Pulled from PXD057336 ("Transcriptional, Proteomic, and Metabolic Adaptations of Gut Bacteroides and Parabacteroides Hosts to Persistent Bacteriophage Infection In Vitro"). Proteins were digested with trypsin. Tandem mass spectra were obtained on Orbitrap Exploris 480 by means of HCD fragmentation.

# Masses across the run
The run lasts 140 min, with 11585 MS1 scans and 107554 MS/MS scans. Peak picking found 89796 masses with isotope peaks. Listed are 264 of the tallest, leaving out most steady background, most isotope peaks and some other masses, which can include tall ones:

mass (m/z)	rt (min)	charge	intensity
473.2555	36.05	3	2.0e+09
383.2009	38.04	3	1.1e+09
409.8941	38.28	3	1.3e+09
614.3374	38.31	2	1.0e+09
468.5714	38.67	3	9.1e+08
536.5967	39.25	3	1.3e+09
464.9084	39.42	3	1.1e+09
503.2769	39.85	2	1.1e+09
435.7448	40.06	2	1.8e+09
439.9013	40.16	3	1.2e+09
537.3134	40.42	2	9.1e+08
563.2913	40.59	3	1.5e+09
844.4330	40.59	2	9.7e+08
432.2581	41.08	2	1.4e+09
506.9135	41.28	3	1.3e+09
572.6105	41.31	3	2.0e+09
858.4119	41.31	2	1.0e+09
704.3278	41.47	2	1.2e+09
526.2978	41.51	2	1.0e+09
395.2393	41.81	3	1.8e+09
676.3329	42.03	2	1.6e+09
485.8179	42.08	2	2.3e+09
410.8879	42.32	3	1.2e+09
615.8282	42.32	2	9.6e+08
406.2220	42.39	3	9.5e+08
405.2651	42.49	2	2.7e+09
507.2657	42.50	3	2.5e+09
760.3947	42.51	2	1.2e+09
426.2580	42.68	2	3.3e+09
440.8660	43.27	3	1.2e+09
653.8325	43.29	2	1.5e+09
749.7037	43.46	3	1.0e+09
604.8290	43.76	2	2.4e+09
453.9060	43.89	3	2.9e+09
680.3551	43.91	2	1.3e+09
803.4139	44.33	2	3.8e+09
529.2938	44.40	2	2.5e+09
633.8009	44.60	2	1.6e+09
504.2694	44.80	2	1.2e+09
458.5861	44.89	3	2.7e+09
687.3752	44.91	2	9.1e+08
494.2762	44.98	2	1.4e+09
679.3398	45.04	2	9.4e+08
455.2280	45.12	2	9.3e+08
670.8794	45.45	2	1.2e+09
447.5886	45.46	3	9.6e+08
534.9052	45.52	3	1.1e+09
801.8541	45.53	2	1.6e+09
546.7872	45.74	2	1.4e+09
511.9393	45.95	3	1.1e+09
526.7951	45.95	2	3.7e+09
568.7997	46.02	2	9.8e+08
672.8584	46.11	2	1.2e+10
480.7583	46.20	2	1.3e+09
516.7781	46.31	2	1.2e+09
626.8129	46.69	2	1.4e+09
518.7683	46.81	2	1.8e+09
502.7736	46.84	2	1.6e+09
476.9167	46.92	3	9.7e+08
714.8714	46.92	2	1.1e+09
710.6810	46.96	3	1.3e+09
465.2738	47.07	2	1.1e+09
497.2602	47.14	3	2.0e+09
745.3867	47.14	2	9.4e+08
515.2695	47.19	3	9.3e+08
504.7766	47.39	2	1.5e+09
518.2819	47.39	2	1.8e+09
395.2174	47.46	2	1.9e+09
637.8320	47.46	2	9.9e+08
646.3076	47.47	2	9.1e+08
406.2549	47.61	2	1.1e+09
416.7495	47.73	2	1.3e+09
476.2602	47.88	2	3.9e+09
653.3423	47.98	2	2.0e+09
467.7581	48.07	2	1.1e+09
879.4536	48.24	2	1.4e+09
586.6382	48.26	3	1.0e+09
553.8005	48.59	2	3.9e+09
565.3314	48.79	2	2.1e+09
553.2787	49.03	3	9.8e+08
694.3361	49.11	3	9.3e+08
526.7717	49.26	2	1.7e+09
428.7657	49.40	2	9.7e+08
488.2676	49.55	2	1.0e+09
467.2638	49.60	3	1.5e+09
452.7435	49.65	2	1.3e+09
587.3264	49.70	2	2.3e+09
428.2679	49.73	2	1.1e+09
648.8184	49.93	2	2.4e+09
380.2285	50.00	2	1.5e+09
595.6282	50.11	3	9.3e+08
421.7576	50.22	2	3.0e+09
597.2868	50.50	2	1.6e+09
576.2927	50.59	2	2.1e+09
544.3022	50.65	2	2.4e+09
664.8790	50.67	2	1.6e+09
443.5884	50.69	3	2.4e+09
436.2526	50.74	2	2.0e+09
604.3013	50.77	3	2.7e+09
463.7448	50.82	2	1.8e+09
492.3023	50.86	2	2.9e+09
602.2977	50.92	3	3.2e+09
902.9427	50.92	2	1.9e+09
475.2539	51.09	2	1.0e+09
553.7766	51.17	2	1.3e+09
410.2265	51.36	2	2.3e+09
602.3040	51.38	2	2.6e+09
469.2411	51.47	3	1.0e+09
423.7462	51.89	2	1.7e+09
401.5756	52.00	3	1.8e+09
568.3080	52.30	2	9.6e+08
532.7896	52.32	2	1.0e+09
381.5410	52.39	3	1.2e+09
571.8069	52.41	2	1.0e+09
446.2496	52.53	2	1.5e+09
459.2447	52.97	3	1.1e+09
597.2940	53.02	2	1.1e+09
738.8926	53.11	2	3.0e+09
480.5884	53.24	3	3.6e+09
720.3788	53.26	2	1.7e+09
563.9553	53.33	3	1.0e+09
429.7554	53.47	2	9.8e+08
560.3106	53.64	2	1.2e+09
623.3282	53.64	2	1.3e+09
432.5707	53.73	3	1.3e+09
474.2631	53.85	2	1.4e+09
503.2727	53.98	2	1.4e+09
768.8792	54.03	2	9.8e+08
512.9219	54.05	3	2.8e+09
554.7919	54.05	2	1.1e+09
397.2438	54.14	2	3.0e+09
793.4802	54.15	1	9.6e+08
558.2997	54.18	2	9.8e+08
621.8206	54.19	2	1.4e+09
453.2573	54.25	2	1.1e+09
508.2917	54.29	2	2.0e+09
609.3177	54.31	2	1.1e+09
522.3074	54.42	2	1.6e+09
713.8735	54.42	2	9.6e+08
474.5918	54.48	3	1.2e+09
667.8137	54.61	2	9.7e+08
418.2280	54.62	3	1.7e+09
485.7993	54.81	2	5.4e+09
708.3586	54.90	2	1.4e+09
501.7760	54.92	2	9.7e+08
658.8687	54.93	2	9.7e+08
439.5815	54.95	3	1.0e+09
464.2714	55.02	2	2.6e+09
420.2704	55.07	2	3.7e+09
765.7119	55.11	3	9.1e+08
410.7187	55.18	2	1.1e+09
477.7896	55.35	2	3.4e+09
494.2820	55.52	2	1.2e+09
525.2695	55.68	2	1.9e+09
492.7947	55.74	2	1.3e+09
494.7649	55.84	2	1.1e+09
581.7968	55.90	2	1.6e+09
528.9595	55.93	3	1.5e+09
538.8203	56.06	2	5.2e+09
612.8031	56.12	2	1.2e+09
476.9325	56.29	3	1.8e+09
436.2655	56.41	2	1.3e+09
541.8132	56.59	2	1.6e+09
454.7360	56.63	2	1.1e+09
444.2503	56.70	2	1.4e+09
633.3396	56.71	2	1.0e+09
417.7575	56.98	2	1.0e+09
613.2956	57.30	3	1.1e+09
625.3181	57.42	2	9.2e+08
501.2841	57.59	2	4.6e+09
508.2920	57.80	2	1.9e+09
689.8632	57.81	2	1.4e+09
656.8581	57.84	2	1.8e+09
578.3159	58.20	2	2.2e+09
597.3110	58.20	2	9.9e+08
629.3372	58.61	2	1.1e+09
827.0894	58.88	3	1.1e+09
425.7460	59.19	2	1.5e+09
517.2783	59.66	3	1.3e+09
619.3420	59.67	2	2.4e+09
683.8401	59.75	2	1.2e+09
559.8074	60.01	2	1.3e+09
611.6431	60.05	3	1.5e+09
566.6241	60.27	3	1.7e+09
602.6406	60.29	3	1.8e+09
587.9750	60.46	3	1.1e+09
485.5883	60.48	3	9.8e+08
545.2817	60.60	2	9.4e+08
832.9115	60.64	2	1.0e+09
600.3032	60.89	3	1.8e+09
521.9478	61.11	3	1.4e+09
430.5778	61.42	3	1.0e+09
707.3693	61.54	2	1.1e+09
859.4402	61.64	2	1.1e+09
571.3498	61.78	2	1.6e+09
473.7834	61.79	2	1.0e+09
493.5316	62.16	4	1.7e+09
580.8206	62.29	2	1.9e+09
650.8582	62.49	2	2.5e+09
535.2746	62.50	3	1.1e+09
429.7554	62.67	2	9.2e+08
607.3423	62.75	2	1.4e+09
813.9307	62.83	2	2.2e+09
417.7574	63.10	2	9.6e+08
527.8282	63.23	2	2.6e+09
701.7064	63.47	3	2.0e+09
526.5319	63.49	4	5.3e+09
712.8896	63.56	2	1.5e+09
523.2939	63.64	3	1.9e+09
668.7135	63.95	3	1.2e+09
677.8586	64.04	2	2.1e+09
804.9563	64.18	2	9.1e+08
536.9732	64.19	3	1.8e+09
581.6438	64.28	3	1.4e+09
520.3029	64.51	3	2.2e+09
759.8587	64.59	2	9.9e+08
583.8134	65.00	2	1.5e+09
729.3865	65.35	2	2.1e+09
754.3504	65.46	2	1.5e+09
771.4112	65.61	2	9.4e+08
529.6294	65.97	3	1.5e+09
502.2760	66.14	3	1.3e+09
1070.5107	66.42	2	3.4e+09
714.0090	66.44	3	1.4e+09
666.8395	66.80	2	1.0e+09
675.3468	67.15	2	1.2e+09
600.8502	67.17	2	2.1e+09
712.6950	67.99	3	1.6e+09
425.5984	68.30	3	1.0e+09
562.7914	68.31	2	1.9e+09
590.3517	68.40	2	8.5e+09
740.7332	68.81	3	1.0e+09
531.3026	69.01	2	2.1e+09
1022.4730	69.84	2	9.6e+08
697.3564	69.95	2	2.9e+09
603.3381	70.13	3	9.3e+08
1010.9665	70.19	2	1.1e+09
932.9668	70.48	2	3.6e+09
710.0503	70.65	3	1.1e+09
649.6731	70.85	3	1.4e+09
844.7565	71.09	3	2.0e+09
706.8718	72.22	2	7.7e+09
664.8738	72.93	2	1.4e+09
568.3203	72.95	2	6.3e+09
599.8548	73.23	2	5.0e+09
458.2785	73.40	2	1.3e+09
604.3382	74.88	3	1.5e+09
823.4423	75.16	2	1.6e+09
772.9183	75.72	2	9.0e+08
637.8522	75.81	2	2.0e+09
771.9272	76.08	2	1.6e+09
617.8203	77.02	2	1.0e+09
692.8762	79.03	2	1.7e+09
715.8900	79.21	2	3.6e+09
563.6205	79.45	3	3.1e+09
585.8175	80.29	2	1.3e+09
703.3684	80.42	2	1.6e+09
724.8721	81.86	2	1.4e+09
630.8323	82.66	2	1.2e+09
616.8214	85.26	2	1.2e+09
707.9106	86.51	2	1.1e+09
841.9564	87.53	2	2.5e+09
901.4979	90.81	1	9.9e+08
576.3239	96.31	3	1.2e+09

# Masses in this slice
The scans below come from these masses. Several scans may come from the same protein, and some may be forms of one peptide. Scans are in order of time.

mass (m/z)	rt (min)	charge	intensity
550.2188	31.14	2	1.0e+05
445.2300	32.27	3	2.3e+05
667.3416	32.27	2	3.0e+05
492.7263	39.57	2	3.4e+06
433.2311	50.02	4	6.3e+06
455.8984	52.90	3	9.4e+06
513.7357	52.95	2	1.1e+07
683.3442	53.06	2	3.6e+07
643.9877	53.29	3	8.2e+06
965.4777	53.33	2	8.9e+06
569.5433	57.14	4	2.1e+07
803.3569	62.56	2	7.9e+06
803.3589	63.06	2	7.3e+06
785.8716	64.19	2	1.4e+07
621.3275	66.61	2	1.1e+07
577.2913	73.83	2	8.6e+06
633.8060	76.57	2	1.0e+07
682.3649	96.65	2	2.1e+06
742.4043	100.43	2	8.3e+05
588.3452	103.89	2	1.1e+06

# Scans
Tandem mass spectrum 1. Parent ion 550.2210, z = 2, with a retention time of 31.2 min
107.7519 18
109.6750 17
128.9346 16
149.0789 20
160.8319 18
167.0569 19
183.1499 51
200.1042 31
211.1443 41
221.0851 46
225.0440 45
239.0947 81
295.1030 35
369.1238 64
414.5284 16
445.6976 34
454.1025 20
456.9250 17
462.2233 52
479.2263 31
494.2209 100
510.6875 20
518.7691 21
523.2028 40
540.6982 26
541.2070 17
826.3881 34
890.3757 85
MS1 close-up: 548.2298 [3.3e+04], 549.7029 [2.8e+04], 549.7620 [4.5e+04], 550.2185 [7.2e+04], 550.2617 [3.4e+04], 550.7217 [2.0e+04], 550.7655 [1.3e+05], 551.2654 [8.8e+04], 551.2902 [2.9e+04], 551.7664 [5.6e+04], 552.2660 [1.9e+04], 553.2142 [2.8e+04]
Match: not identified

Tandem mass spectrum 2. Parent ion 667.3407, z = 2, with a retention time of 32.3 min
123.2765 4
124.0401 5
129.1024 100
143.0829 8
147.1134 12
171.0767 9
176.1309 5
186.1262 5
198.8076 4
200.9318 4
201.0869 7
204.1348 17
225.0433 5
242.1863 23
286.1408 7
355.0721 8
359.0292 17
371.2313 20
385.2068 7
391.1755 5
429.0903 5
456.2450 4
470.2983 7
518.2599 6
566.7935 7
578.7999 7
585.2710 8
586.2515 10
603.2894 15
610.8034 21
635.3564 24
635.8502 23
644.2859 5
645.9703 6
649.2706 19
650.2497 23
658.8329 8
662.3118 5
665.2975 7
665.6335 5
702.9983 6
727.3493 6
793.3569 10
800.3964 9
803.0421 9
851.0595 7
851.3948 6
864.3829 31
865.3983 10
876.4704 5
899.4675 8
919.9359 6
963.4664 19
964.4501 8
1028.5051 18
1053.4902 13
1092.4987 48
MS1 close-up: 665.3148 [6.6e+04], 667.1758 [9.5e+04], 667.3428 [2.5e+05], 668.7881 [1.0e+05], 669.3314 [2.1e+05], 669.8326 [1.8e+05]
Match: LKEVAQM[Oxidation]NAEGK
Estimated probability: 0.99
Lower-ranked matches: none
From: Aminotransferase (dapL_2, A0A6N2XGM0, Bacteroides intestinalis)
Fragment matches:
* 129.1024 = y1-H2O
* 147.1134 = y1
* 186.1262 = y2-H2O
* 204.1348 = y2
* 242.1863 = b2
* 371.2313 = b3
* 470.2983 = b4
* 518.2599 = y5
* 578.7999 = y11-CH4SO++
* 610.8034 = y11++
* 658.8329 = parent-NH3++
* 665.2975 = y6
* 793.3569 = y7
* 800.3964 = y8-CH4SO
* 864.3829 = y8
* 899.4675 = y9-CH4SO
* 963.4664 = y9
* 1028.5051 = y10-CH4SO
* 1092.4987 = y10

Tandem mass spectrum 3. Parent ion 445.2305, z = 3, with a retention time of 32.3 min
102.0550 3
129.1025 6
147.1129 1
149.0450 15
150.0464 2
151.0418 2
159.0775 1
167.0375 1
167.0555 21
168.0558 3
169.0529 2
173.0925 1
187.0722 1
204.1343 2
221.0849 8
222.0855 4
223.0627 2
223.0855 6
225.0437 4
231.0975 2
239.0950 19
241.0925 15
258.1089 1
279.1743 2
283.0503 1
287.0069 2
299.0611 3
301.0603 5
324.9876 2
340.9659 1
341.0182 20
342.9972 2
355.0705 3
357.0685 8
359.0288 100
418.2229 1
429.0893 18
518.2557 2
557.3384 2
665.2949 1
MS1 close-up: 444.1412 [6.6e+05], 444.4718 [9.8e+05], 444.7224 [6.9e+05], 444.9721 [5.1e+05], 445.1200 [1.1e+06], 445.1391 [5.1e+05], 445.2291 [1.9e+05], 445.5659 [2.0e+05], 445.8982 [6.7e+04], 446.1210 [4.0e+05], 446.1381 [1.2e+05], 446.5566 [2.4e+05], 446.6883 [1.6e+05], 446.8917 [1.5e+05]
The same neutral mass as scan 2, at another charge and at about the same time. Shared peaks include scan 2's y1, y2, y5 and y6.
Match: LKEVAQM[Oxidation]NAEGK
Estimated probability: 0.90
Lower-ranked matches: none
From: Aminotransferase (dapL_2, A0A6N2XGM0, Bacteroides intestinalis)
Fragment matches:
* 102.0550 = imm E
* 129.1025 = y1-H2O
* 147.1129 = y1
* 204.1343 = y2
* 518.2557 = y5
* 665.2949 = y6

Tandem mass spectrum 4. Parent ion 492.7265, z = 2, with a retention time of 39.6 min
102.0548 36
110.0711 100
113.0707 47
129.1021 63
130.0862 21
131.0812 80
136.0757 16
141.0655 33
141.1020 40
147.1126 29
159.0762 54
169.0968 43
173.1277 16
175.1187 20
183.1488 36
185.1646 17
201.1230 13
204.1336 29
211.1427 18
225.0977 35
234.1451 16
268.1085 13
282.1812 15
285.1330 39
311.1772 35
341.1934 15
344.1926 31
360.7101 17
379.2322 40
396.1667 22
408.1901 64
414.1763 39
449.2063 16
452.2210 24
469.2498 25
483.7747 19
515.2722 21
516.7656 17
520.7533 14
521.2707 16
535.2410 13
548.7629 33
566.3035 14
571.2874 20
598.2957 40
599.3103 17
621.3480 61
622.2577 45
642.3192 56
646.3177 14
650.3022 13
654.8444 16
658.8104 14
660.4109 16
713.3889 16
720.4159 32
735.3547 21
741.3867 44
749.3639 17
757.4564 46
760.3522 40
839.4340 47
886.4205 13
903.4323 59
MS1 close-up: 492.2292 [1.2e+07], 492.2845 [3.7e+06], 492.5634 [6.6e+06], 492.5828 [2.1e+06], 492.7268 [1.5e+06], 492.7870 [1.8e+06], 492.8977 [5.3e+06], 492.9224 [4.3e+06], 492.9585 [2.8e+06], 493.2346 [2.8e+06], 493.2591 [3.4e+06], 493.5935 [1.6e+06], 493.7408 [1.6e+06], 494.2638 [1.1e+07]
Match: SHNMPGWR
Estimated probability: 0.80
Lower-ranked matches: anything else 0.20
From: Aminotransferase (dapL_2, A0A6N2XGM0, Bacteroides intestinalis), if the peptide is right
Fragment matches:
* 110.0711 = imm H
* 175.1187 = y1
* 225.0977 = b2
* 449.2063 = y7++
* 515.2722 = y4
* 646.3177 = y5
* 760.3522 = y6
Further peaks fit a co-eluting peptide: GTEFHPGNNIGM[Oxidation]GK (3+), giving y1 147.1126, b2 159.0762, y2 204.1336, y4 408.1901, y5 521.2707, y7 749.3639, y9 903.4323

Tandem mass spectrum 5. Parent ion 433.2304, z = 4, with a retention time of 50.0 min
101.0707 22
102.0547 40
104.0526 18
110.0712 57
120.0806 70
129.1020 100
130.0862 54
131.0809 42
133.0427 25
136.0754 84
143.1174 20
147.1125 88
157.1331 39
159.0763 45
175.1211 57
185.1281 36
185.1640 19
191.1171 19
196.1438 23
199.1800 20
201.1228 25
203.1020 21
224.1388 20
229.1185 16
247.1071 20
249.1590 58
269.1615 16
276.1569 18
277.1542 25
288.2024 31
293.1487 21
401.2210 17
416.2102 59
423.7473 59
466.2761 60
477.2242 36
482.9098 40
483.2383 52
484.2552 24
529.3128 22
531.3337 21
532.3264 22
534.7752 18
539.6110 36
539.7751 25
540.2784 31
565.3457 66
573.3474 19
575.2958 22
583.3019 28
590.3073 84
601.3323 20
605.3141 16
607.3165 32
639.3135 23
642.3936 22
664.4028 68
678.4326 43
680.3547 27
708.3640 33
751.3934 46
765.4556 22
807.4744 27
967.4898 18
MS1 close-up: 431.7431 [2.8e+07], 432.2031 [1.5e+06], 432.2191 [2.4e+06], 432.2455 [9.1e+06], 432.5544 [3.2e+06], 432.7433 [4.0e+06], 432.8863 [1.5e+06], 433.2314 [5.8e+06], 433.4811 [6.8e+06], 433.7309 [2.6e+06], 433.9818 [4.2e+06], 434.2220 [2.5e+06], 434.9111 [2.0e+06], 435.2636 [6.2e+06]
Match: unassigned

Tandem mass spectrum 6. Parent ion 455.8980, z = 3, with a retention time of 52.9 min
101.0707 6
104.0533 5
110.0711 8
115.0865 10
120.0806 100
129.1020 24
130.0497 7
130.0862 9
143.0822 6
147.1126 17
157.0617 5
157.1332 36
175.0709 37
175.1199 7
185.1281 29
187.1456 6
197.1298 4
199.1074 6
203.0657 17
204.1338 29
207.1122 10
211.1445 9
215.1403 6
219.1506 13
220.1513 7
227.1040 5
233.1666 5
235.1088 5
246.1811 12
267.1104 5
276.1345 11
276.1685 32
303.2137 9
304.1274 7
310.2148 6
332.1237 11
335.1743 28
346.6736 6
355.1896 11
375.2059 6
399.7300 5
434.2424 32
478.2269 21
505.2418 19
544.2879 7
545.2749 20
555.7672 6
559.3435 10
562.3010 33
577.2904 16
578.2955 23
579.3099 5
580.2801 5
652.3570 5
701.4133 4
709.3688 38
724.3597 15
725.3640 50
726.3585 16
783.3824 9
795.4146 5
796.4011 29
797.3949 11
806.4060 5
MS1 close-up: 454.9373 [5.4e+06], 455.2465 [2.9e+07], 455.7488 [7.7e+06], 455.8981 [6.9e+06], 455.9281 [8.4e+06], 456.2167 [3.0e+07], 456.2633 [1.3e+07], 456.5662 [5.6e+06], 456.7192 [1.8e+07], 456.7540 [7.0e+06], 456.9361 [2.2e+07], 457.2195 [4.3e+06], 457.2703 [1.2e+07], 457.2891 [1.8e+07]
Match: AAITPEMSFDKR
Estimated probability: 0.98
Lower-ranked matches: none
From: ABC transporter, substrate-binding protein, family 3 (HMPREF2531_00799, A0A139LS79, Bacteroides intestinalis)
Fragment matches:
* 104.0533 = imm M
* 115.0865 = a2
* 120.0806 = imm F
* 143.0822 = b2
* 175.1199 = y1
* 303.2137 = y2
* 505.2418 = y8++
* 555.7672 = y9++
* 783.3824 = y6
Further peaks fit a co-eluting peptide: DSFQVMGK (2+), giving y1 147.1126, b2 203.0657, y2 204.1338, y3 335.1743, y4 434.2424, y5 562.3010, y6 709.3688, y7 796.4011

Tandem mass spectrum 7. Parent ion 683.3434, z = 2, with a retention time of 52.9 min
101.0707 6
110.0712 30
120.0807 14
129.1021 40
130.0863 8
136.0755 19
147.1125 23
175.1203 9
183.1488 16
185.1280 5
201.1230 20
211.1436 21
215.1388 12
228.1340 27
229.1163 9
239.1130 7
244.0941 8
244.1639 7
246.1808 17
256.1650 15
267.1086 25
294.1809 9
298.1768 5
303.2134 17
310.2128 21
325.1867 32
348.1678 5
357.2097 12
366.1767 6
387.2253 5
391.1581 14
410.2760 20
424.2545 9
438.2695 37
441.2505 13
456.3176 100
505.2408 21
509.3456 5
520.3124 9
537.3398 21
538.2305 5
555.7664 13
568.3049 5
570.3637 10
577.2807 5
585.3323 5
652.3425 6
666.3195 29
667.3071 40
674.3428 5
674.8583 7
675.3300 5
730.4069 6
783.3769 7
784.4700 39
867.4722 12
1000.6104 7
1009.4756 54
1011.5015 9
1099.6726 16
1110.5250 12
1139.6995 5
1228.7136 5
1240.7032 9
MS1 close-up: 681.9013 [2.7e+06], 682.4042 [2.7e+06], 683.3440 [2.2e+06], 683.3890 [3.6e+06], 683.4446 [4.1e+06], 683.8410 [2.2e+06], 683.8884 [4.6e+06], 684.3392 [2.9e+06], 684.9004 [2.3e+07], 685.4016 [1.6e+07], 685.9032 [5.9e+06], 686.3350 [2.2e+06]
The same neutral mass as scan 6, at another charge and at about the same time. The peaks in common include that scan's y1, y2, y6, y8++ and y9++.
Match: AAITPEMSFDKR
Estimated probability: 0.99
Lower-ranked matches: none
From: ABC transporter, substrate-binding protein, family 3 (HMPREF2531_00799, A0A139LS79, Bacteroides intestinalis)
Fragment matches:
* 120.0807 = imm F
* 175.1203 = y1
* 256.1650 = b3
* 303.2134 = y2
* 357.2097 = b4
* 505.2408 = y8++
* 555.7664 = y9++
* 652.3425 = y5
* 674.3428 = parent-H2O++
* 783.3769 = y6
* 1009.4756 = y8
* 1110.5250 = y9

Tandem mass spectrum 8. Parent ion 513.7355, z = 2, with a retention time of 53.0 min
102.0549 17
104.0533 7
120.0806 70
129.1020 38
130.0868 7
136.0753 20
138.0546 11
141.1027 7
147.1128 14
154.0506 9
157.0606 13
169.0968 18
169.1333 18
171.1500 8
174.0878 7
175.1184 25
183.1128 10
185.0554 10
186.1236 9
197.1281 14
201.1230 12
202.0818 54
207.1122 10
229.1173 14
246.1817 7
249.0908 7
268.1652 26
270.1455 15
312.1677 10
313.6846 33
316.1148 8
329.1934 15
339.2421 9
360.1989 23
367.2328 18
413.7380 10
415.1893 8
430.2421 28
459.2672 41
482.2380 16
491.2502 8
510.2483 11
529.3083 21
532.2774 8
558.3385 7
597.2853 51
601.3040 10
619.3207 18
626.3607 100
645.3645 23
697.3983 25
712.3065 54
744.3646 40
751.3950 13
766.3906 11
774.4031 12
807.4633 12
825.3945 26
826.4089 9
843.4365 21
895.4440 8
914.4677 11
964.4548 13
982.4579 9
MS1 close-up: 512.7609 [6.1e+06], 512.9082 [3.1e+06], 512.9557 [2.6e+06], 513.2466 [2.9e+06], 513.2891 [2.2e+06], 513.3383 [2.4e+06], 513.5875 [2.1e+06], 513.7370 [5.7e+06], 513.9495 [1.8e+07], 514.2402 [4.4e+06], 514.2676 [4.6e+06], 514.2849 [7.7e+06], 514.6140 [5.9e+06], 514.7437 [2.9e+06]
Match: SNIDSGMFR
Estimated probability: 0.99
Lower-ranked matches: none
From: Aminotransferase (dapL_2, A0A6N2XGM0, Bacteroides intestinalis)
Fragment matches:
* 104.0533 = imm M
* 120.0806 = imm F
* 174.0878 = a2
* 175.1184 = y1
* 185.0554 = b2-NH3
* 202.0818 = b2
* 510.2483 = y4
* 597.2853 = y5
* 712.3065 = y6
* 825.3945 = y7
Further peaks fit a co-eluting peptide: GKGAPEGFVAPVTPGR (3+), giving b2 186.1236, y3 329.1934, y4 430.2421, y5 529.3083, y6 626.3607, y7 697.3983, b8 744.3646, b9 843.4365, b10 914.4677

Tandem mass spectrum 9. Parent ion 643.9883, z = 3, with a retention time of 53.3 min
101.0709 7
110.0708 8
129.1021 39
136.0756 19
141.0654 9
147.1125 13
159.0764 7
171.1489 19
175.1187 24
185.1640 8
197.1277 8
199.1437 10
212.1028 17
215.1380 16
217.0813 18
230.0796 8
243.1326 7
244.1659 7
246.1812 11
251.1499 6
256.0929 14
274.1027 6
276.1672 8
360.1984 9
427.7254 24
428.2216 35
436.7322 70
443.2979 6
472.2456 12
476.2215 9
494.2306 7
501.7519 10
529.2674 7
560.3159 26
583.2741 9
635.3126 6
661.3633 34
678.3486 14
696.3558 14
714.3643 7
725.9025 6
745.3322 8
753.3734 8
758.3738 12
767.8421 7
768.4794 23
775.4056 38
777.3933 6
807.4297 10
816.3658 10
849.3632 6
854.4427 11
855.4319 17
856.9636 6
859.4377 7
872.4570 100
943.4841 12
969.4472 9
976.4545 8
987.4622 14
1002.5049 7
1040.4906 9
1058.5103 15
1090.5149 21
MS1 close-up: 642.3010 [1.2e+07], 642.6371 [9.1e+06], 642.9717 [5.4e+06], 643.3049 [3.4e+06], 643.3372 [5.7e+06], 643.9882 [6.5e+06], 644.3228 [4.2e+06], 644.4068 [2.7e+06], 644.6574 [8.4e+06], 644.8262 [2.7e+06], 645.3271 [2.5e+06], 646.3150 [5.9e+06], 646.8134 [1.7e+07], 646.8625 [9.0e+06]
Match: EIKDDIGTDAPNTGNLTR
Estimated probability: 0.99
Lower-ranked matches: none
From: Uracil-DNA glycosylase (ung, A0A3E4KYN3, Bacteroides intestinalis)
Fragment matches:
* 141.0654 = int. GT-H2O
* 159.0764 = int. GT
* 175.1187 = y1
* 212.1028 = int. PN
* 215.1380 = a2
* 217.0813 = int. TD
* 243.1326 = b2
* 256.0929 = int. GTD-H2O
* 274.1027 = int. GTD
* 276.1672 = y2
* 427.7254 = y8-H2O++
* 428.2216 = y8-NH3++
* 436.7322 = y8++
* 472.2456 = y9++
* 494.2306 = b9++
* 560.3159 = y5
* 583.2741 = b5-H2O
* 661.3633 = y6
* 696.3558 = b6-H2O
* 714.3643 = b6
* 753.3734 = b7-H2O
* 758.3738 = y7-NH3
* 775.4056 = y7
* 854.4427 = y8-H2O
* 855.4319 = y8-NH3
* 872.4570 = y8
* 943.4841 = y9
* 969.4472 = b9-H2O
* 987.4622 = b9
* 1040.4906 = b10-H2O
* 1058.5103 = b10

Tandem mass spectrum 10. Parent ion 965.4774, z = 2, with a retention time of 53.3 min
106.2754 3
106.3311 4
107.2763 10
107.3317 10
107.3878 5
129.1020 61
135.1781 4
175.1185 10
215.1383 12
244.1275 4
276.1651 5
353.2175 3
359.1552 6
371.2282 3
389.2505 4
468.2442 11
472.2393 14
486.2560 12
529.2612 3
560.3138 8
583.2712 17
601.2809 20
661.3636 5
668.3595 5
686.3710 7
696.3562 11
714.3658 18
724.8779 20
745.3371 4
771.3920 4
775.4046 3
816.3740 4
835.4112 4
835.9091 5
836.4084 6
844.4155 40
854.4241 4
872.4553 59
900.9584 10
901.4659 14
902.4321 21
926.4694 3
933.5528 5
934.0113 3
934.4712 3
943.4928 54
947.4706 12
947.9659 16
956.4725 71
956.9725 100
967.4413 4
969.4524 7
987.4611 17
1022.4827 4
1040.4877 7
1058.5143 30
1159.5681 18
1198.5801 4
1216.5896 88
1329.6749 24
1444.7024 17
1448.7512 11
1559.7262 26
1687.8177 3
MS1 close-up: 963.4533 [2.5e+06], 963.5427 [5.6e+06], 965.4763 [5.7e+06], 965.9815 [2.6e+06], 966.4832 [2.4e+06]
The same neutral mass as scan 9, at another charge and at about the same time. Recurring here: that scan's b9, y1, y2, y5, y6, y7, y8 and y9.
Match: EIKDDIGTDAPNTGNLTR
Estimated probability: 0.99
Lower-ranked matches: none
From: Uracil-DNA glycosylase (ung, A0A3E4KYN3, Bacteroides intestinalis)
Fragment matches:
* 175.1185 = y1
* 215.1383 = a2
* 244.1275 = int. KD
* 276.1651 = y2
* 353.2175 = b3-H2O
* 359.1552 = int. KDD
* 371.2282 = b3
* 389.2505 = y3
* 468.2442 = b4-H2O
* 472.2393 = int. IKDD
* 486.2560 = b4
* 560.3138 = y5
* 583.2712 = b5-H2O
* 601.2809 = b5
* 661.3636 = y6
* 686.3710 = a6
* 696.3562 = b6-H2O
* 714.3658 = b6
* 771.3920 = b7
* 775.4046 = y7
* 835.4112 = y16-H2O++
* 835.9091 = y16-NH3++
* 836.4084 = y16-NH3++ 13C
* 844.4155 = y16++
* 854.4241 = b8-H2O
* 872.4553 = y8
* 900.9584 = y17++
* 901.4659 = y17++ 13C
* 926.4694 = y9-NH3
* 943.4928 = y9
* 956.4725 = parent-H2O++
* 956.9725 = parent-NH3++
* 969.4524 = b9-H2O
* 987.4611 = b9
* 1040.4877 = b10-H2O
* 1159.5681 = y11
* 1198.5801 = y12-H2O
* 1216.5896 = y12
* 1329.6749 = y13
* 1444.7024 = y14
* 1559.7262 = y15
* 1687.8177 = y16

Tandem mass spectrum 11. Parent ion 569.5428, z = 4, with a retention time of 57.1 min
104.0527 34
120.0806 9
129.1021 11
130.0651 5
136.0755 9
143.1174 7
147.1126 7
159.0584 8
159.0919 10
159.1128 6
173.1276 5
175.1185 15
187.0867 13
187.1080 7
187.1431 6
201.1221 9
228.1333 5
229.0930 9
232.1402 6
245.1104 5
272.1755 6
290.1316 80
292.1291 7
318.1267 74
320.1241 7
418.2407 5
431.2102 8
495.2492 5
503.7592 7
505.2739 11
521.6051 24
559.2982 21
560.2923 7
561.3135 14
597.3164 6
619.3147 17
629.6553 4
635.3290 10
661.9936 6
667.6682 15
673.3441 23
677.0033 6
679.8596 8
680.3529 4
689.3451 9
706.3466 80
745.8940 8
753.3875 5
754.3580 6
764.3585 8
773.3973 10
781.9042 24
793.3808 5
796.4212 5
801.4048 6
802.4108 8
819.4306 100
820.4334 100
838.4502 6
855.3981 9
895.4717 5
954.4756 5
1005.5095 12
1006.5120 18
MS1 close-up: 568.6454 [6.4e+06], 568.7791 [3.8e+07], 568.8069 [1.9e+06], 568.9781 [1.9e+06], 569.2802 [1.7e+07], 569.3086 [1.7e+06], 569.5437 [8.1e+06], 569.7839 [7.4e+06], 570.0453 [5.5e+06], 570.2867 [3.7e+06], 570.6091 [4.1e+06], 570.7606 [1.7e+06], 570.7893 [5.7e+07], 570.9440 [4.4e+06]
Match: SGINNNLGFTEADRVENIRR
Estimated probability: 0.90
Lower-ranked matches: none
From: Adenylyl-sulfate kinase (cysC, A0A3E4I2L2, Bacteroides intestinalis)
Fragment matches:
* 120.0806 = imm F
* 175.1185 = y1
* 521.6051 = y13+++
* 559.2982 = y14+++
* 597.3164 = y15+++
* 635.3290 = y16+++
* 673.3441 = y17+++
* 679.8596 = y11++
* 753.3875 = y12++
* 773.3973 = y13-NH3++
* 781.9042 = y13++
* 838.4502 = y14++
* 895.4717 = y15++
Further peaks fit a co-eluting peptide: MWLSNSSVGR (2+), giving y2 232.1402, b2 318.1267, y4 418.2407, b3 431.2102, y5 505.2739, y6 619.3147, y7 706.3466, y8 819.4306, y9 1005.5095

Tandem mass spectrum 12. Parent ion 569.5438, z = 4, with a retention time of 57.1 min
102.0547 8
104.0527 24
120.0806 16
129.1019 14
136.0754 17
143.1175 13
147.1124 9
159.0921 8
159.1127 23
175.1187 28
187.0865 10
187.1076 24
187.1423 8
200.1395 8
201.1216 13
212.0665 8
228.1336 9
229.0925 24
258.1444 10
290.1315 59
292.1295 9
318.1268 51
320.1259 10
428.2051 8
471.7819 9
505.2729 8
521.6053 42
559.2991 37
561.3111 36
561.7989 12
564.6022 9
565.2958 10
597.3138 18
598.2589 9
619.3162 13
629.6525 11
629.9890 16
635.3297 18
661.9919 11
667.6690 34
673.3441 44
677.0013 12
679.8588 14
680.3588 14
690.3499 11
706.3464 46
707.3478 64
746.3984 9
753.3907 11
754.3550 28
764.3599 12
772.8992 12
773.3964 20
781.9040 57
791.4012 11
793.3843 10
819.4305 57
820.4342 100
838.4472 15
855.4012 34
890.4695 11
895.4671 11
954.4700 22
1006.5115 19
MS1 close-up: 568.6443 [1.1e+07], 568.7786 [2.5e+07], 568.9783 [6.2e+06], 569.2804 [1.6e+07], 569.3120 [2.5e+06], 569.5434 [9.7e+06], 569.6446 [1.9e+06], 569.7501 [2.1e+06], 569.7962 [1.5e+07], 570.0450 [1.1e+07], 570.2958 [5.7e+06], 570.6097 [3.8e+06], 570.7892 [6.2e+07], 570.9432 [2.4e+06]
Same precursor as scan 11 and at about the same time. Shared peaks include that scan's y13++, y13+++, y14++, y14+++, y15++, y15+++, y16+++ and y17+++.
Match: SGINNNLGFTEADRVENIRR
Estimated probability: 0.90
Lower-ranked matches: none
From: Adenylyl-sulfate kinase (cysC, A0A3E4I2L2, Bacteroides intestinalis)
Fragment matches:
* 102.0547 = imm E
* 120.0806 = imm F
* 175.1187 = y1
* 258.1444 = b3
* 471.7819 = y7++
* 521.6053 = y13+++
* 559.2991 = y14+++
* 597.3138 = y15+++
* 635.3297 = y16+++
* 673.3441 = y17+++
* 679.8588 = y11++
* 680.3588 = y11++ 13C
* 753.3907 = y12++
* 772.8992 = y13-H2O++
* 773.3964 = y13-NH3++
* 781.9040 = y13++
* 838.4472 = y14++
* 895.4671 = y15++
Further peaks fit a co-eluting peptide: MWLSNSSVGR (2+), giving b2 318.1268, y5 505.2729, y6 619.3162, y7 706.3464, y8 819.4305

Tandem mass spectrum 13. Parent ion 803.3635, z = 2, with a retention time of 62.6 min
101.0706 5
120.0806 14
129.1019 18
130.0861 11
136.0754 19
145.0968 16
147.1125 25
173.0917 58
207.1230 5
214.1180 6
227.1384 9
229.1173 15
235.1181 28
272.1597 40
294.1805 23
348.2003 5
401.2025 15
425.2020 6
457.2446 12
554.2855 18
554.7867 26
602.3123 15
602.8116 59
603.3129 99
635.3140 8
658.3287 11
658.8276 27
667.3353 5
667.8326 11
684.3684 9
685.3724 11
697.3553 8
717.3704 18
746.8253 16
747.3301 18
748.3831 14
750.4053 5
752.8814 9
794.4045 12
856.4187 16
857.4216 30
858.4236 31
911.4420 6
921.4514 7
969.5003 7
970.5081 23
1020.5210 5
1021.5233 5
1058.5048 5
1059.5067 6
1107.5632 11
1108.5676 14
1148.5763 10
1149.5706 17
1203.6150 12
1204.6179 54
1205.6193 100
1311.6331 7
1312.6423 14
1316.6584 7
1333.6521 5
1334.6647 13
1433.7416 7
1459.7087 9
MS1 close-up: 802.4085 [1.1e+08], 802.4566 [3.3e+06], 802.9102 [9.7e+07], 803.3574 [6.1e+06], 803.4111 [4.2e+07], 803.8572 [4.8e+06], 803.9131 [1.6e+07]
Match: IPDSC[Carbamidomethyl]ADVEELTEK
Estimated probability: 0.60
Lower-ranked matches: anything else 0.40
From: Aminotransferase (dapL_2, A0A6N2XGM0, Bacteroides intestinalis), if the peptide is right
Fragment matches:
* 129.1019 = y1-H2O
* 130.0861 = y1-NH3
* 147.1125 = y1
* 602.3123 = y5-NH3
* 746.8253 = y13++
* 747.3301 = y13++ 13C
* 748.3831 = y6
Further peaks fit a co-eluting peptide: TAVEPHIGDVQYFK (2+), giving b2 173.0917, b3 272.1597, y2 294.1805, b4 401.2025, y3 457.2446, b6 635.3140, y5 684.3684, y7 856.4187, y8 969.5003, y10 1203.6150

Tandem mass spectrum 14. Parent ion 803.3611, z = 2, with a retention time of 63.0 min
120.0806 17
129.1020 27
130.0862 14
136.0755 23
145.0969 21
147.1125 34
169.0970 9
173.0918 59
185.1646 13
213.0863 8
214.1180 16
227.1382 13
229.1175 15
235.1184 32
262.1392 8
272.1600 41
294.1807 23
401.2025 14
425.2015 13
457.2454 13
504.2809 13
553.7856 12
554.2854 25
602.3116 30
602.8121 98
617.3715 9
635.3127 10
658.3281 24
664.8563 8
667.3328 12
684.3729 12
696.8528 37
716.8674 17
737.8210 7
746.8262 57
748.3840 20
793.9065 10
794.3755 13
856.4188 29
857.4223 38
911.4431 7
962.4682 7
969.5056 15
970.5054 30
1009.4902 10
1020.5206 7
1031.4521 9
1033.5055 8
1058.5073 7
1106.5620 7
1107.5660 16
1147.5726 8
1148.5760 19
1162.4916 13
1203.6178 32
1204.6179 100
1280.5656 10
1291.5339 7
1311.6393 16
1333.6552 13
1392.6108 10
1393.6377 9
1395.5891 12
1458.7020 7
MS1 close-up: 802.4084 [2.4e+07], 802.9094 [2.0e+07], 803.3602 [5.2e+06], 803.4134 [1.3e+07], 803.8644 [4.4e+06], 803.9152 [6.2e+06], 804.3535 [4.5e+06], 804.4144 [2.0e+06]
Match: IPDSC[Carbamidomethyl]ADVEELTEK
Estimated probability: 0.90
Lower-ranked matches: none
From: Aminotransferase (dapL_2, A0A6N2XGM0, Bacteroides intestinalis)
Fragment matches:
* 129.1020 = y1-H2O
* 130.0862 = y1-NH3
* 147.1125 = y1
* 737.8210 = y13-H2O++
* 746.8262 = y13++
* 962.4682 = y8
* 1033.5055 = y9
* 1280.5656 = y11
* 1395.5891 = y12
Further peaks fit a co-eluting peptide: TAVEPHIGDVQYFK (2+), giving b2 173.0918, b3 272.1600, y2 294.1807, b4 401.2025, y3 457.2454, b6 635.3127, y5 684.3729, y7 856.4188, y8 969.5056, y9 1106.5620, b11 1147.5726, y10 1203.6178

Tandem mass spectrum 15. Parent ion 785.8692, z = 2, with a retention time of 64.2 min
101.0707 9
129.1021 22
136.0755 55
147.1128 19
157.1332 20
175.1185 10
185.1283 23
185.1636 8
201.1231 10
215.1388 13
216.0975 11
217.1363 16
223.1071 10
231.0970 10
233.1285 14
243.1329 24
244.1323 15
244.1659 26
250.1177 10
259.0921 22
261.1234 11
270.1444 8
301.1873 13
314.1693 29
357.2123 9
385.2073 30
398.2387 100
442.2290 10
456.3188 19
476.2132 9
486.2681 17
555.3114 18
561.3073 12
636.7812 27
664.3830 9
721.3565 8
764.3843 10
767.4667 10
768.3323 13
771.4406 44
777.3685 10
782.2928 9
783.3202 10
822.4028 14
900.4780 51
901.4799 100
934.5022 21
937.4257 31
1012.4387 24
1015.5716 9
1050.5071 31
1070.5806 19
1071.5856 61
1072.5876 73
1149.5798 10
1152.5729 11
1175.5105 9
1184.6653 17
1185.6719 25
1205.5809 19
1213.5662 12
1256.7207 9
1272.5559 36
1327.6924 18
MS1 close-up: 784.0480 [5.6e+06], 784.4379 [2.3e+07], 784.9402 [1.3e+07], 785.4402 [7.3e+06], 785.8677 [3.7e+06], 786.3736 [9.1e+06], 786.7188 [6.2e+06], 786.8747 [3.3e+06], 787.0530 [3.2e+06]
Match: EEYSQYPIYPPGK
Estimated probability: 0.90
Lower-ranked matches: none
From: Uracil-DNA glycosylase (ung, A0A3E4KYN3, Bacteroides intestinalis)
Fragment matches:
* 101.0707 = imm Q
* 129.1021 = y1-H2O
* 136.0755 = imm Y
* 147.1128 = y1
* 231.0970 = a2
* 259.0921 = b2
* 301.1873 = y3
* 398.2387 = y4
* 476.2132 = int. SQYP
* 561.3073 = y5
* 721.3565 = y12++
* 771.4406 = y7
* 777.3685 = parent-NH3++
* 782.2928 = b6-H2O
* 934.5022 = y8
Further peaks fit a co-eluting peptide: LEAAIGIPEEELRK (2+), giving b2 243.1329, b3 314.1693, b4 385.2073, b6 555.3114, y7 900.4780, y9 1070.5806, b11 1152.5729

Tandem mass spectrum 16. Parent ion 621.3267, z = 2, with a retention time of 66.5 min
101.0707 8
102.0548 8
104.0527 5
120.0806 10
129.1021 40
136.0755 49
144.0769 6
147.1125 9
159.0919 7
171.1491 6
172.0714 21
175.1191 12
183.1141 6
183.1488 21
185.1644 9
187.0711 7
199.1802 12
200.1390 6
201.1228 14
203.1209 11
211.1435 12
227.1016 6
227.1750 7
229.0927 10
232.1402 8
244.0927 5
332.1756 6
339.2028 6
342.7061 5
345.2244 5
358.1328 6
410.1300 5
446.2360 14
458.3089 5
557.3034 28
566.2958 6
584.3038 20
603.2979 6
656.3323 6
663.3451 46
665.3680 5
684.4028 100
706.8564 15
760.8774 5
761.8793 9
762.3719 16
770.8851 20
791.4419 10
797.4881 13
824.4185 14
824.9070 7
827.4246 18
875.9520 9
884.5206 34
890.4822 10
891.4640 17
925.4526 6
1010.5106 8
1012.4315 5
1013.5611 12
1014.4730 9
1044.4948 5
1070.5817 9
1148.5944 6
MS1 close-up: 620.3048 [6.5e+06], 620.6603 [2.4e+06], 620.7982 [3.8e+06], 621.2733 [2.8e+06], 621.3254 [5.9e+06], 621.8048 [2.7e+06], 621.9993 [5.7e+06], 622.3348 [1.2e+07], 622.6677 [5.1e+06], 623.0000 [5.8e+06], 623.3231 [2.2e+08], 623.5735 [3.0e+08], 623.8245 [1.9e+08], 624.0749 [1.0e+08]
Match: NGGESLPEIIGR
Estimated probability: 0.99
Lower-ranked matches: none
From: Carbon starvation protein CstA (HMPREF2531_00462, A0A139LU45, Bacteroides intestinalis)
Fragment matches:
* 102.0548 = imm E
* 144.0769 = a2
* 172.0714 = b2
* 175.1191 = y1
* 229.0927 = b3
* 232.1402 = y2
* 244.0927 = int. GGE
* 342.7061 = y6++
* 345.2244 = y3
* 358.1328 = b4
* 458.3089 = y4
* 684.4028 = y6
* 797.4881 = y7
* 884.5206 = y8
* 1010.5106 = b10
* 1013.5611 = y9
* 1070.5817 = y10
Further peaks fit a co-eluting peptide: LPIQTYEEVKPYVER (3+), giving b2 211.1435, y4 566.2958, y5 663.3451, y6 791.4419, y9 1148.5944

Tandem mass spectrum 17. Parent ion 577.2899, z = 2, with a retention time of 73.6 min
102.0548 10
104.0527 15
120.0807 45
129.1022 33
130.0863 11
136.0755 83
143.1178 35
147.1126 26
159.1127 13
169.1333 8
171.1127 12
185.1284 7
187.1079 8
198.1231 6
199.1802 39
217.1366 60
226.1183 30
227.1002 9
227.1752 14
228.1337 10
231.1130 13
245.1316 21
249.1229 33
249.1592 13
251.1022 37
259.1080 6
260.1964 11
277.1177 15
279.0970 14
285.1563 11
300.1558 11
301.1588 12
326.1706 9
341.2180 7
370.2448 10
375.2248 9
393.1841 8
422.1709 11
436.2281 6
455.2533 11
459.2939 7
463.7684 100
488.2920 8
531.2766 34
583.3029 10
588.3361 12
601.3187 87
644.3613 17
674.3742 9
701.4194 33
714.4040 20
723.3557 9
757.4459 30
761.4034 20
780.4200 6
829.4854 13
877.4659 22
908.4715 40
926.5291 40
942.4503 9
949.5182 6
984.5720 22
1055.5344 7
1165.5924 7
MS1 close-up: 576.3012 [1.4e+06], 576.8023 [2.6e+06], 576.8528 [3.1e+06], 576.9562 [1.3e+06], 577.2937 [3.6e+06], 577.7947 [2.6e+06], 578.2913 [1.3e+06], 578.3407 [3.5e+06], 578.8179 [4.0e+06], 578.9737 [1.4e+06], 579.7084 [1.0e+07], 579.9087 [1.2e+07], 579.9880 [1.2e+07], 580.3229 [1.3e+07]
Match: EFYLPEVEK
Estimated probability: 0.99
Lower-ranked matches: none
From: DUF4286 family protein (HMPREF2531_03760, A0A139L0I5, Bacteroides intestinalis)
Fragment matches:
* 102.0548 = a1
* 120.0807 = imm F
* 129.1022 = y1-H2O
* 130.0863 = y1-NH3
* 136.0755 = imm Y
* 147.1126 = y1
* 249.1229 = a2
* 259.1080 = b2-H2O
* 277.1177 = b2
* 326.1706 = int. PEV
* 375.2248 = y3
* 422.1709 = b3-H2O
* 583.3029 = y5-H2O
* 601.3187 = y5
* 714.4040 = y6
* 877.4659 = y7
Further peaks fit a co-eluting peptide: LLPQIEAQLK (2+), giving b2 227.1752, y2 260.1964, y4 459.2939, y5 588.3361, y6 701.4194, y8 926.5291

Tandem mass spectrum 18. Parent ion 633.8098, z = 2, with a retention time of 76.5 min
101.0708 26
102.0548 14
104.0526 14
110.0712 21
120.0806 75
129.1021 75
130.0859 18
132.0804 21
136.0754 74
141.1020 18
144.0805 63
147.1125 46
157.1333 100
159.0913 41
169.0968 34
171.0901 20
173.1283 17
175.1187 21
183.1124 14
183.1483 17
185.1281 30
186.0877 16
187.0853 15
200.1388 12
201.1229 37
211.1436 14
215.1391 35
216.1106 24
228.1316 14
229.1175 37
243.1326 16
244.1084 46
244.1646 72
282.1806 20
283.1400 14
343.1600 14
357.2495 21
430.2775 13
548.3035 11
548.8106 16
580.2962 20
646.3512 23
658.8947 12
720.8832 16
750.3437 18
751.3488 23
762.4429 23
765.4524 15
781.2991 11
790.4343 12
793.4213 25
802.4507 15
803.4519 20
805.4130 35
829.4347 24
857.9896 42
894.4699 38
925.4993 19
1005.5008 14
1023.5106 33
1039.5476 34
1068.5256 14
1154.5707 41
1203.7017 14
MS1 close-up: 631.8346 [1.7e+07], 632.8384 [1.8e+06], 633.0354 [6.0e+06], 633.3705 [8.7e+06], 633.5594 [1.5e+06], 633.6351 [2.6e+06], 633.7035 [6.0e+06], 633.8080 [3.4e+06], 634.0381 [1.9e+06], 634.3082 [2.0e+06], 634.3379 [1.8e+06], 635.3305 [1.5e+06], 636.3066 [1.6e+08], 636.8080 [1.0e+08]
Match: GWETFTDAAIR
Estimated probability: 0.99
Lower-ranked matches: none
From: Uracil-DNA glycosylase (ung, A0A3E4KYN3, Bacteroides intestinalis)
Fragment matches:
* 102.0548 = imm E
* 120.0806 = imm F
* 159.0913 = imm W
* 175.1187 = y1
* 216.1106 = a2
* 244.1084 = b2
* 430.2775 = y4
* 646.3512 = y6
* 793.4213 = y7
* 894.4699 = y8
* 1005.5008 = y9-H2O
* 1023.5106 = y9
Further peaks fit a co-eluting peptide: IDNYEYLLPK (2+), giving y1 147.1125, b2 229.1175, y2 244.1646, b3 343.1600, y3 357.2495, y6 762.4429, y7 925.4993, y8 1039.5476, y9 1154.5707

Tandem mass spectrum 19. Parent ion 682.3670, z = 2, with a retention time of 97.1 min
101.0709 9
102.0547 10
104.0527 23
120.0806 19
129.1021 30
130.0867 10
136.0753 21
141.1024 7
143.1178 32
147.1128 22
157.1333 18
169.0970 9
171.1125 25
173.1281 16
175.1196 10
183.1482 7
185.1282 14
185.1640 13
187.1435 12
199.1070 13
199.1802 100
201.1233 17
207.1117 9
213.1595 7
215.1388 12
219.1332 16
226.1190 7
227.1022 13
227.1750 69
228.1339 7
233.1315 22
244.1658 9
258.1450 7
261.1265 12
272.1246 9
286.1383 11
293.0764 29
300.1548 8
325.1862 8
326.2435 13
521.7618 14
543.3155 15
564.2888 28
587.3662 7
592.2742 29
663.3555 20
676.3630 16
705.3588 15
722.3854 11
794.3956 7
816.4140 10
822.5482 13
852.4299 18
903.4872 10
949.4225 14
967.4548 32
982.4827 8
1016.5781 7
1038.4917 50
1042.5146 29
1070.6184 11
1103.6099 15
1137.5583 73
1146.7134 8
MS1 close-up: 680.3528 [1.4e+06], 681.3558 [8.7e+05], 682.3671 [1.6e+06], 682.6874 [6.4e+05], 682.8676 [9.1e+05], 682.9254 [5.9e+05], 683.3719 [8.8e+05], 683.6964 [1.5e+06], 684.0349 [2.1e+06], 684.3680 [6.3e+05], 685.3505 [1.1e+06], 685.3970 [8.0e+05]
Match: LIVADFLGMEQK
Estimated probability: 0.99
Lower-ranked matches: none
From: Carbon starvation protein CstA (HMPREF2531_00462, A0A139LU45, Bacteroides intestinalis)
Fragment matches:
* 101.0709 = imm Q
* 102.0547 = imm E
* 104.0527 = imm M
* 120.0806 = imm F
* 129.1021 = y1-H2O
* 130.0867 = y1-NH3
* 143.1178 = int. VA-CO
* 147.1128 = y1
* 171.1125 = int. VA
* 185.1640 = int. IV-CO
* 199.1802 = a2
* 213.1595 = int. IV
* 227.1750 = b2
* 258.1450 = y2-NH3
* 286.1383 = int. VAD
* 326.2435 = b3
* 592.2742 = y5
* 705.3588 = y6
* 852.4299 = y7
* 967.4548 = y8
* 1038.4917 = y9
* 1137.5583 = y10

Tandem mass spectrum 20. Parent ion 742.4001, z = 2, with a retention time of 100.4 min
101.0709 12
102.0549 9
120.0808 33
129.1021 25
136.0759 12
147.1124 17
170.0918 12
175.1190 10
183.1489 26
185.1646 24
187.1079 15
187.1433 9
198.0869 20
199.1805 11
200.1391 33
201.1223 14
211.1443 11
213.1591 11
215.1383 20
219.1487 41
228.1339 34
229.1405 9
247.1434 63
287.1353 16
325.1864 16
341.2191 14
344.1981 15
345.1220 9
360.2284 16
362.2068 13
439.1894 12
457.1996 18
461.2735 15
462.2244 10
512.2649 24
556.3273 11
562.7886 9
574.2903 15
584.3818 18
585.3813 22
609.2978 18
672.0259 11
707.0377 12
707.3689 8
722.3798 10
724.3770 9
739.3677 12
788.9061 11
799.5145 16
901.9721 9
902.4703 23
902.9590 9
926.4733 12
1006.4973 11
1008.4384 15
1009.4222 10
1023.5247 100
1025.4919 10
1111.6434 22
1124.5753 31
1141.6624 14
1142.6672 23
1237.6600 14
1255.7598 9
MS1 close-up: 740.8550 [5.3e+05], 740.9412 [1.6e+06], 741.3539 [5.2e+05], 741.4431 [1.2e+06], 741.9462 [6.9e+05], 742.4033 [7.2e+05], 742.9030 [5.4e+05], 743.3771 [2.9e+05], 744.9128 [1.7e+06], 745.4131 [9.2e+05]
Match: VFITPGFIFGSNGK
Estimated probability: 0.99
Lower-ranked matches: none
From: Aminotransferase (dapL_2, A0A6N2XGM0, Bacteroides intestinalis)
Fragment matches:
* 120.0808 = imm F
* 129.1021 = y1-H2O
* 147.1124 = y1
* 187.1079 = y2-NH3
* 219.1487 = a2
* 247.1434 = b2
* 344.1981 = int. FIT-H2O
* 360.2284 = b3
* 362.2068 = int. FIT
* 461.2735 = b4
* 462.2244 = y5
* 512.2649 = y10++
* 562.7886 = y11++
* 609.2978 = y6
* 722.3798 = y7
* 926.4733 = y9
* 1006.4973 = y10-NH3
* 1023.5247 = y10
* 1124.5753 = y11
* 1237.6600 = y12

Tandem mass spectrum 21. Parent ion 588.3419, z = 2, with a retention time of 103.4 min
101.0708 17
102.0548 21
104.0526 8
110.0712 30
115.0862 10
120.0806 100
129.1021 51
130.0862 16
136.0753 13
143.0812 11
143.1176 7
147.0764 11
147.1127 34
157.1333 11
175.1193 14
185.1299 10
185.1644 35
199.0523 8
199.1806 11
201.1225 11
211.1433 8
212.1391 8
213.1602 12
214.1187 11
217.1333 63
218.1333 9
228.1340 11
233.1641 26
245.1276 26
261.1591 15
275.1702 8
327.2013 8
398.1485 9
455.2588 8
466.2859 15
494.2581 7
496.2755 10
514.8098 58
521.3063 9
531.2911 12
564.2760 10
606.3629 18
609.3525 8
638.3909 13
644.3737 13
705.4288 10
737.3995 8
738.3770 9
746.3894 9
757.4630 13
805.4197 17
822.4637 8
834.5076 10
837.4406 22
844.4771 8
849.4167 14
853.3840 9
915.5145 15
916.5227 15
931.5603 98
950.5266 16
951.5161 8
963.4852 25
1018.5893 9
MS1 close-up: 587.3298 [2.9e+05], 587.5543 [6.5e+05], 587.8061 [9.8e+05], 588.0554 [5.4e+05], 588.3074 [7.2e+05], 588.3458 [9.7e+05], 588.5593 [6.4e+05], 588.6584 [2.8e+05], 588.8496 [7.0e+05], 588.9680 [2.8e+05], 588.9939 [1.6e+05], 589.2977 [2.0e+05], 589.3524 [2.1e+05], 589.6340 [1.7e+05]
Match: FPPSLINIFK
Estimated probability: 0.99
Lower-ranked matches: none
From: Uracil-DNA glycosylase (ung, A0A3E4KYN3, Bacteroides intestinalis)
Fragment matches:
* 120.0806 = imm F
* 129.1021 = y1-H2O
* 130.0862 = y1-NH3
* 147.1127 = y1
* 217.1333 = a2
* 245.1276 = b2
* 466.2859 = y8++
* 514.8098 = y9++
* 521.3063 = y4
* 638.3909 = int. PSLINI
* 834.5076 = y7
* 931.5603 = y8

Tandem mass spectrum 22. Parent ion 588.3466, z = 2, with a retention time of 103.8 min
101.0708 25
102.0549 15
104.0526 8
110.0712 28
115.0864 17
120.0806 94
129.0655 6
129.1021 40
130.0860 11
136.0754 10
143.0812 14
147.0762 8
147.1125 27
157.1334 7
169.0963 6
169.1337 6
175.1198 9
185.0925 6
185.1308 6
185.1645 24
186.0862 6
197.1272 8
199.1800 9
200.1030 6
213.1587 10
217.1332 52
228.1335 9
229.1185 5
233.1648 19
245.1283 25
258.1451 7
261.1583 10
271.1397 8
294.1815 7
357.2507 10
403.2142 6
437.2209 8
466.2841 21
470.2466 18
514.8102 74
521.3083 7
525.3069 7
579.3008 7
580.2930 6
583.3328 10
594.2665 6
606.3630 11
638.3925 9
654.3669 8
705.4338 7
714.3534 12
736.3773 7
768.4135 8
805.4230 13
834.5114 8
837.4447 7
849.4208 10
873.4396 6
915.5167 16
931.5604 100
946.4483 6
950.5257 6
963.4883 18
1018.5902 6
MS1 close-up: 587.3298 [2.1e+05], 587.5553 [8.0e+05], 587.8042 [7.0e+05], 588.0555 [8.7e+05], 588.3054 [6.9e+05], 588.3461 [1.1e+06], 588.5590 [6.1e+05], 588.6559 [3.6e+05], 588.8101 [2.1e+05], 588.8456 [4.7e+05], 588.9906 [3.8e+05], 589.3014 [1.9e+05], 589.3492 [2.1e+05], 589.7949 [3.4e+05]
The same precursor as scan 21 and at about the same time. Shared peaks include scan 21's b2, y1, y4, y7, y8, y8++ and y9++.
Match: FPPSLINIFK
Estimated probability: 0.99
Lower-ranked matches: none
From: Uracil-DNA glycosylase (ung, A0A3E4KYN3, Bacteroides intestinalis)
Fragment matches:
* 120.0806 = imm F
* 129.1021 = y1-H2O
* 130.0860 = y1-NH3
* 147.1125 = y1
* 185.0925 = int. PS
* 217.1332 = a2
* 228.1335 = int. IN
* 233.1648 = int. IF-CO
* 245.1283 = b2
* 261.1583 = int. IF
* 294.1815 = y2
* 466.2841 = y8++
* 514.8102 = y9++
* 521.3083 = y4
* 525.3069 = int. PSLIN
* 834.5114 = y7
* 931.5604 = y8
Further peaks fit a co-eluting peptide: AAQLLNDLHVPFEMNALSAHR (4+), giving b2 143.0812, y1 175.1198, b3 271.1397, y4 470.2466, y5 583.3328, y6 654.3669, y7 768.4135

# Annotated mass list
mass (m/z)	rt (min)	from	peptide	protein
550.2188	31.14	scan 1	unknown	-
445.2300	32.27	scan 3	LKEVAQM[Oxidation]NAEGK	Aminotransferase (A0A6N2XGM0)
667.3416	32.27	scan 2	LKEVAQM[Oxidation]NAEGK	Aminotransferase (A0A6N2XGM0)
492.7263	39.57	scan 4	SHNMPGWR (uncertain)	Aminotransferase (A0A6N2XGM0), if the peptide is right
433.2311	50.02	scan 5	unknown	-
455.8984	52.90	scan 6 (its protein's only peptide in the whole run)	AAITPEMSFDKR	ABC transporter, substrate-binding protein, family 3 (A0A139LS79) (rests on one peptide)
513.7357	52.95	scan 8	SNIDSGMFR	Aminotransferase (A0A6N2XGM0)
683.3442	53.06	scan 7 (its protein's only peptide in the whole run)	AAITPEMSFDKR	ABC transporter, substrate-binding protein, family 3 (A0A139LS79) (rests on one peptide)
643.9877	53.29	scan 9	EIKDDIGTDAPNTGNLTR	ung
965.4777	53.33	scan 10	EIKDDIGTDAPNTGNLTR	ung
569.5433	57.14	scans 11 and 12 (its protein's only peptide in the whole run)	SGINNNLGFTEADRVENIRR	cysC (rests on one peptide)
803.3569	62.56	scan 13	IPDSC[Carbamidomethyl]ADVEELTEK (uncertain)	Aminotransferase (A0A6N2XGM0), if the peptide is right
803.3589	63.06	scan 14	IPDSC[Carbamidomethyl]ADVEELTEK	Aminotransferase (A0A6N2XGM0)
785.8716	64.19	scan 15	EEYSQYPIYPPGK	ung
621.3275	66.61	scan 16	NGGESLPEIIGR	Carbon starvation protein CstA (A0A139LU45)
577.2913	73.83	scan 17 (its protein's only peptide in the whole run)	EFYLPEVEK	DUF4286 family protein (A0A139L0I5) (rests on one peptide)
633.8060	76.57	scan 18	GWETFTDAAIR	ung
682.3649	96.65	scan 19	LIVADFLGMEQK	Carbon starvation protein CstA (A0A139LU45)
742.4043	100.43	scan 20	VFITPGFIFGSNGK	Aminotransferase (A0A6N2XGM0)
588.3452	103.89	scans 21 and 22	FPPSLINIFK	ung

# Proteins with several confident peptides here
- Scans 2, 3, 8, 14 and 20: 4 peptides of Aminotransferase (dapL_2, A0A6N2XGM0, Bacteroides intestinalis). These scans cover residues 28-39, 272-280, 335-348 and 355-368 of its 393 residues. Scans 4 and 13 may belong here too.
- Scans 9, 10, 15, 18, 21 and 22: 4 peptides of Uracil-DNA glycosylase (ung, A0A3E4KYN3, Bacteroides intestinalis). These scans cover residues 31-43, 86-113 and 140-150 of its 220 residues.
- Scans 16 and 19: 2 peptides of Carbon starvation protein CstA (HMPREF2531_00462, A0A139LU45, Bacteroides intestinalis). These scans cover residues 105-116 and 341-352 of its 476 residues.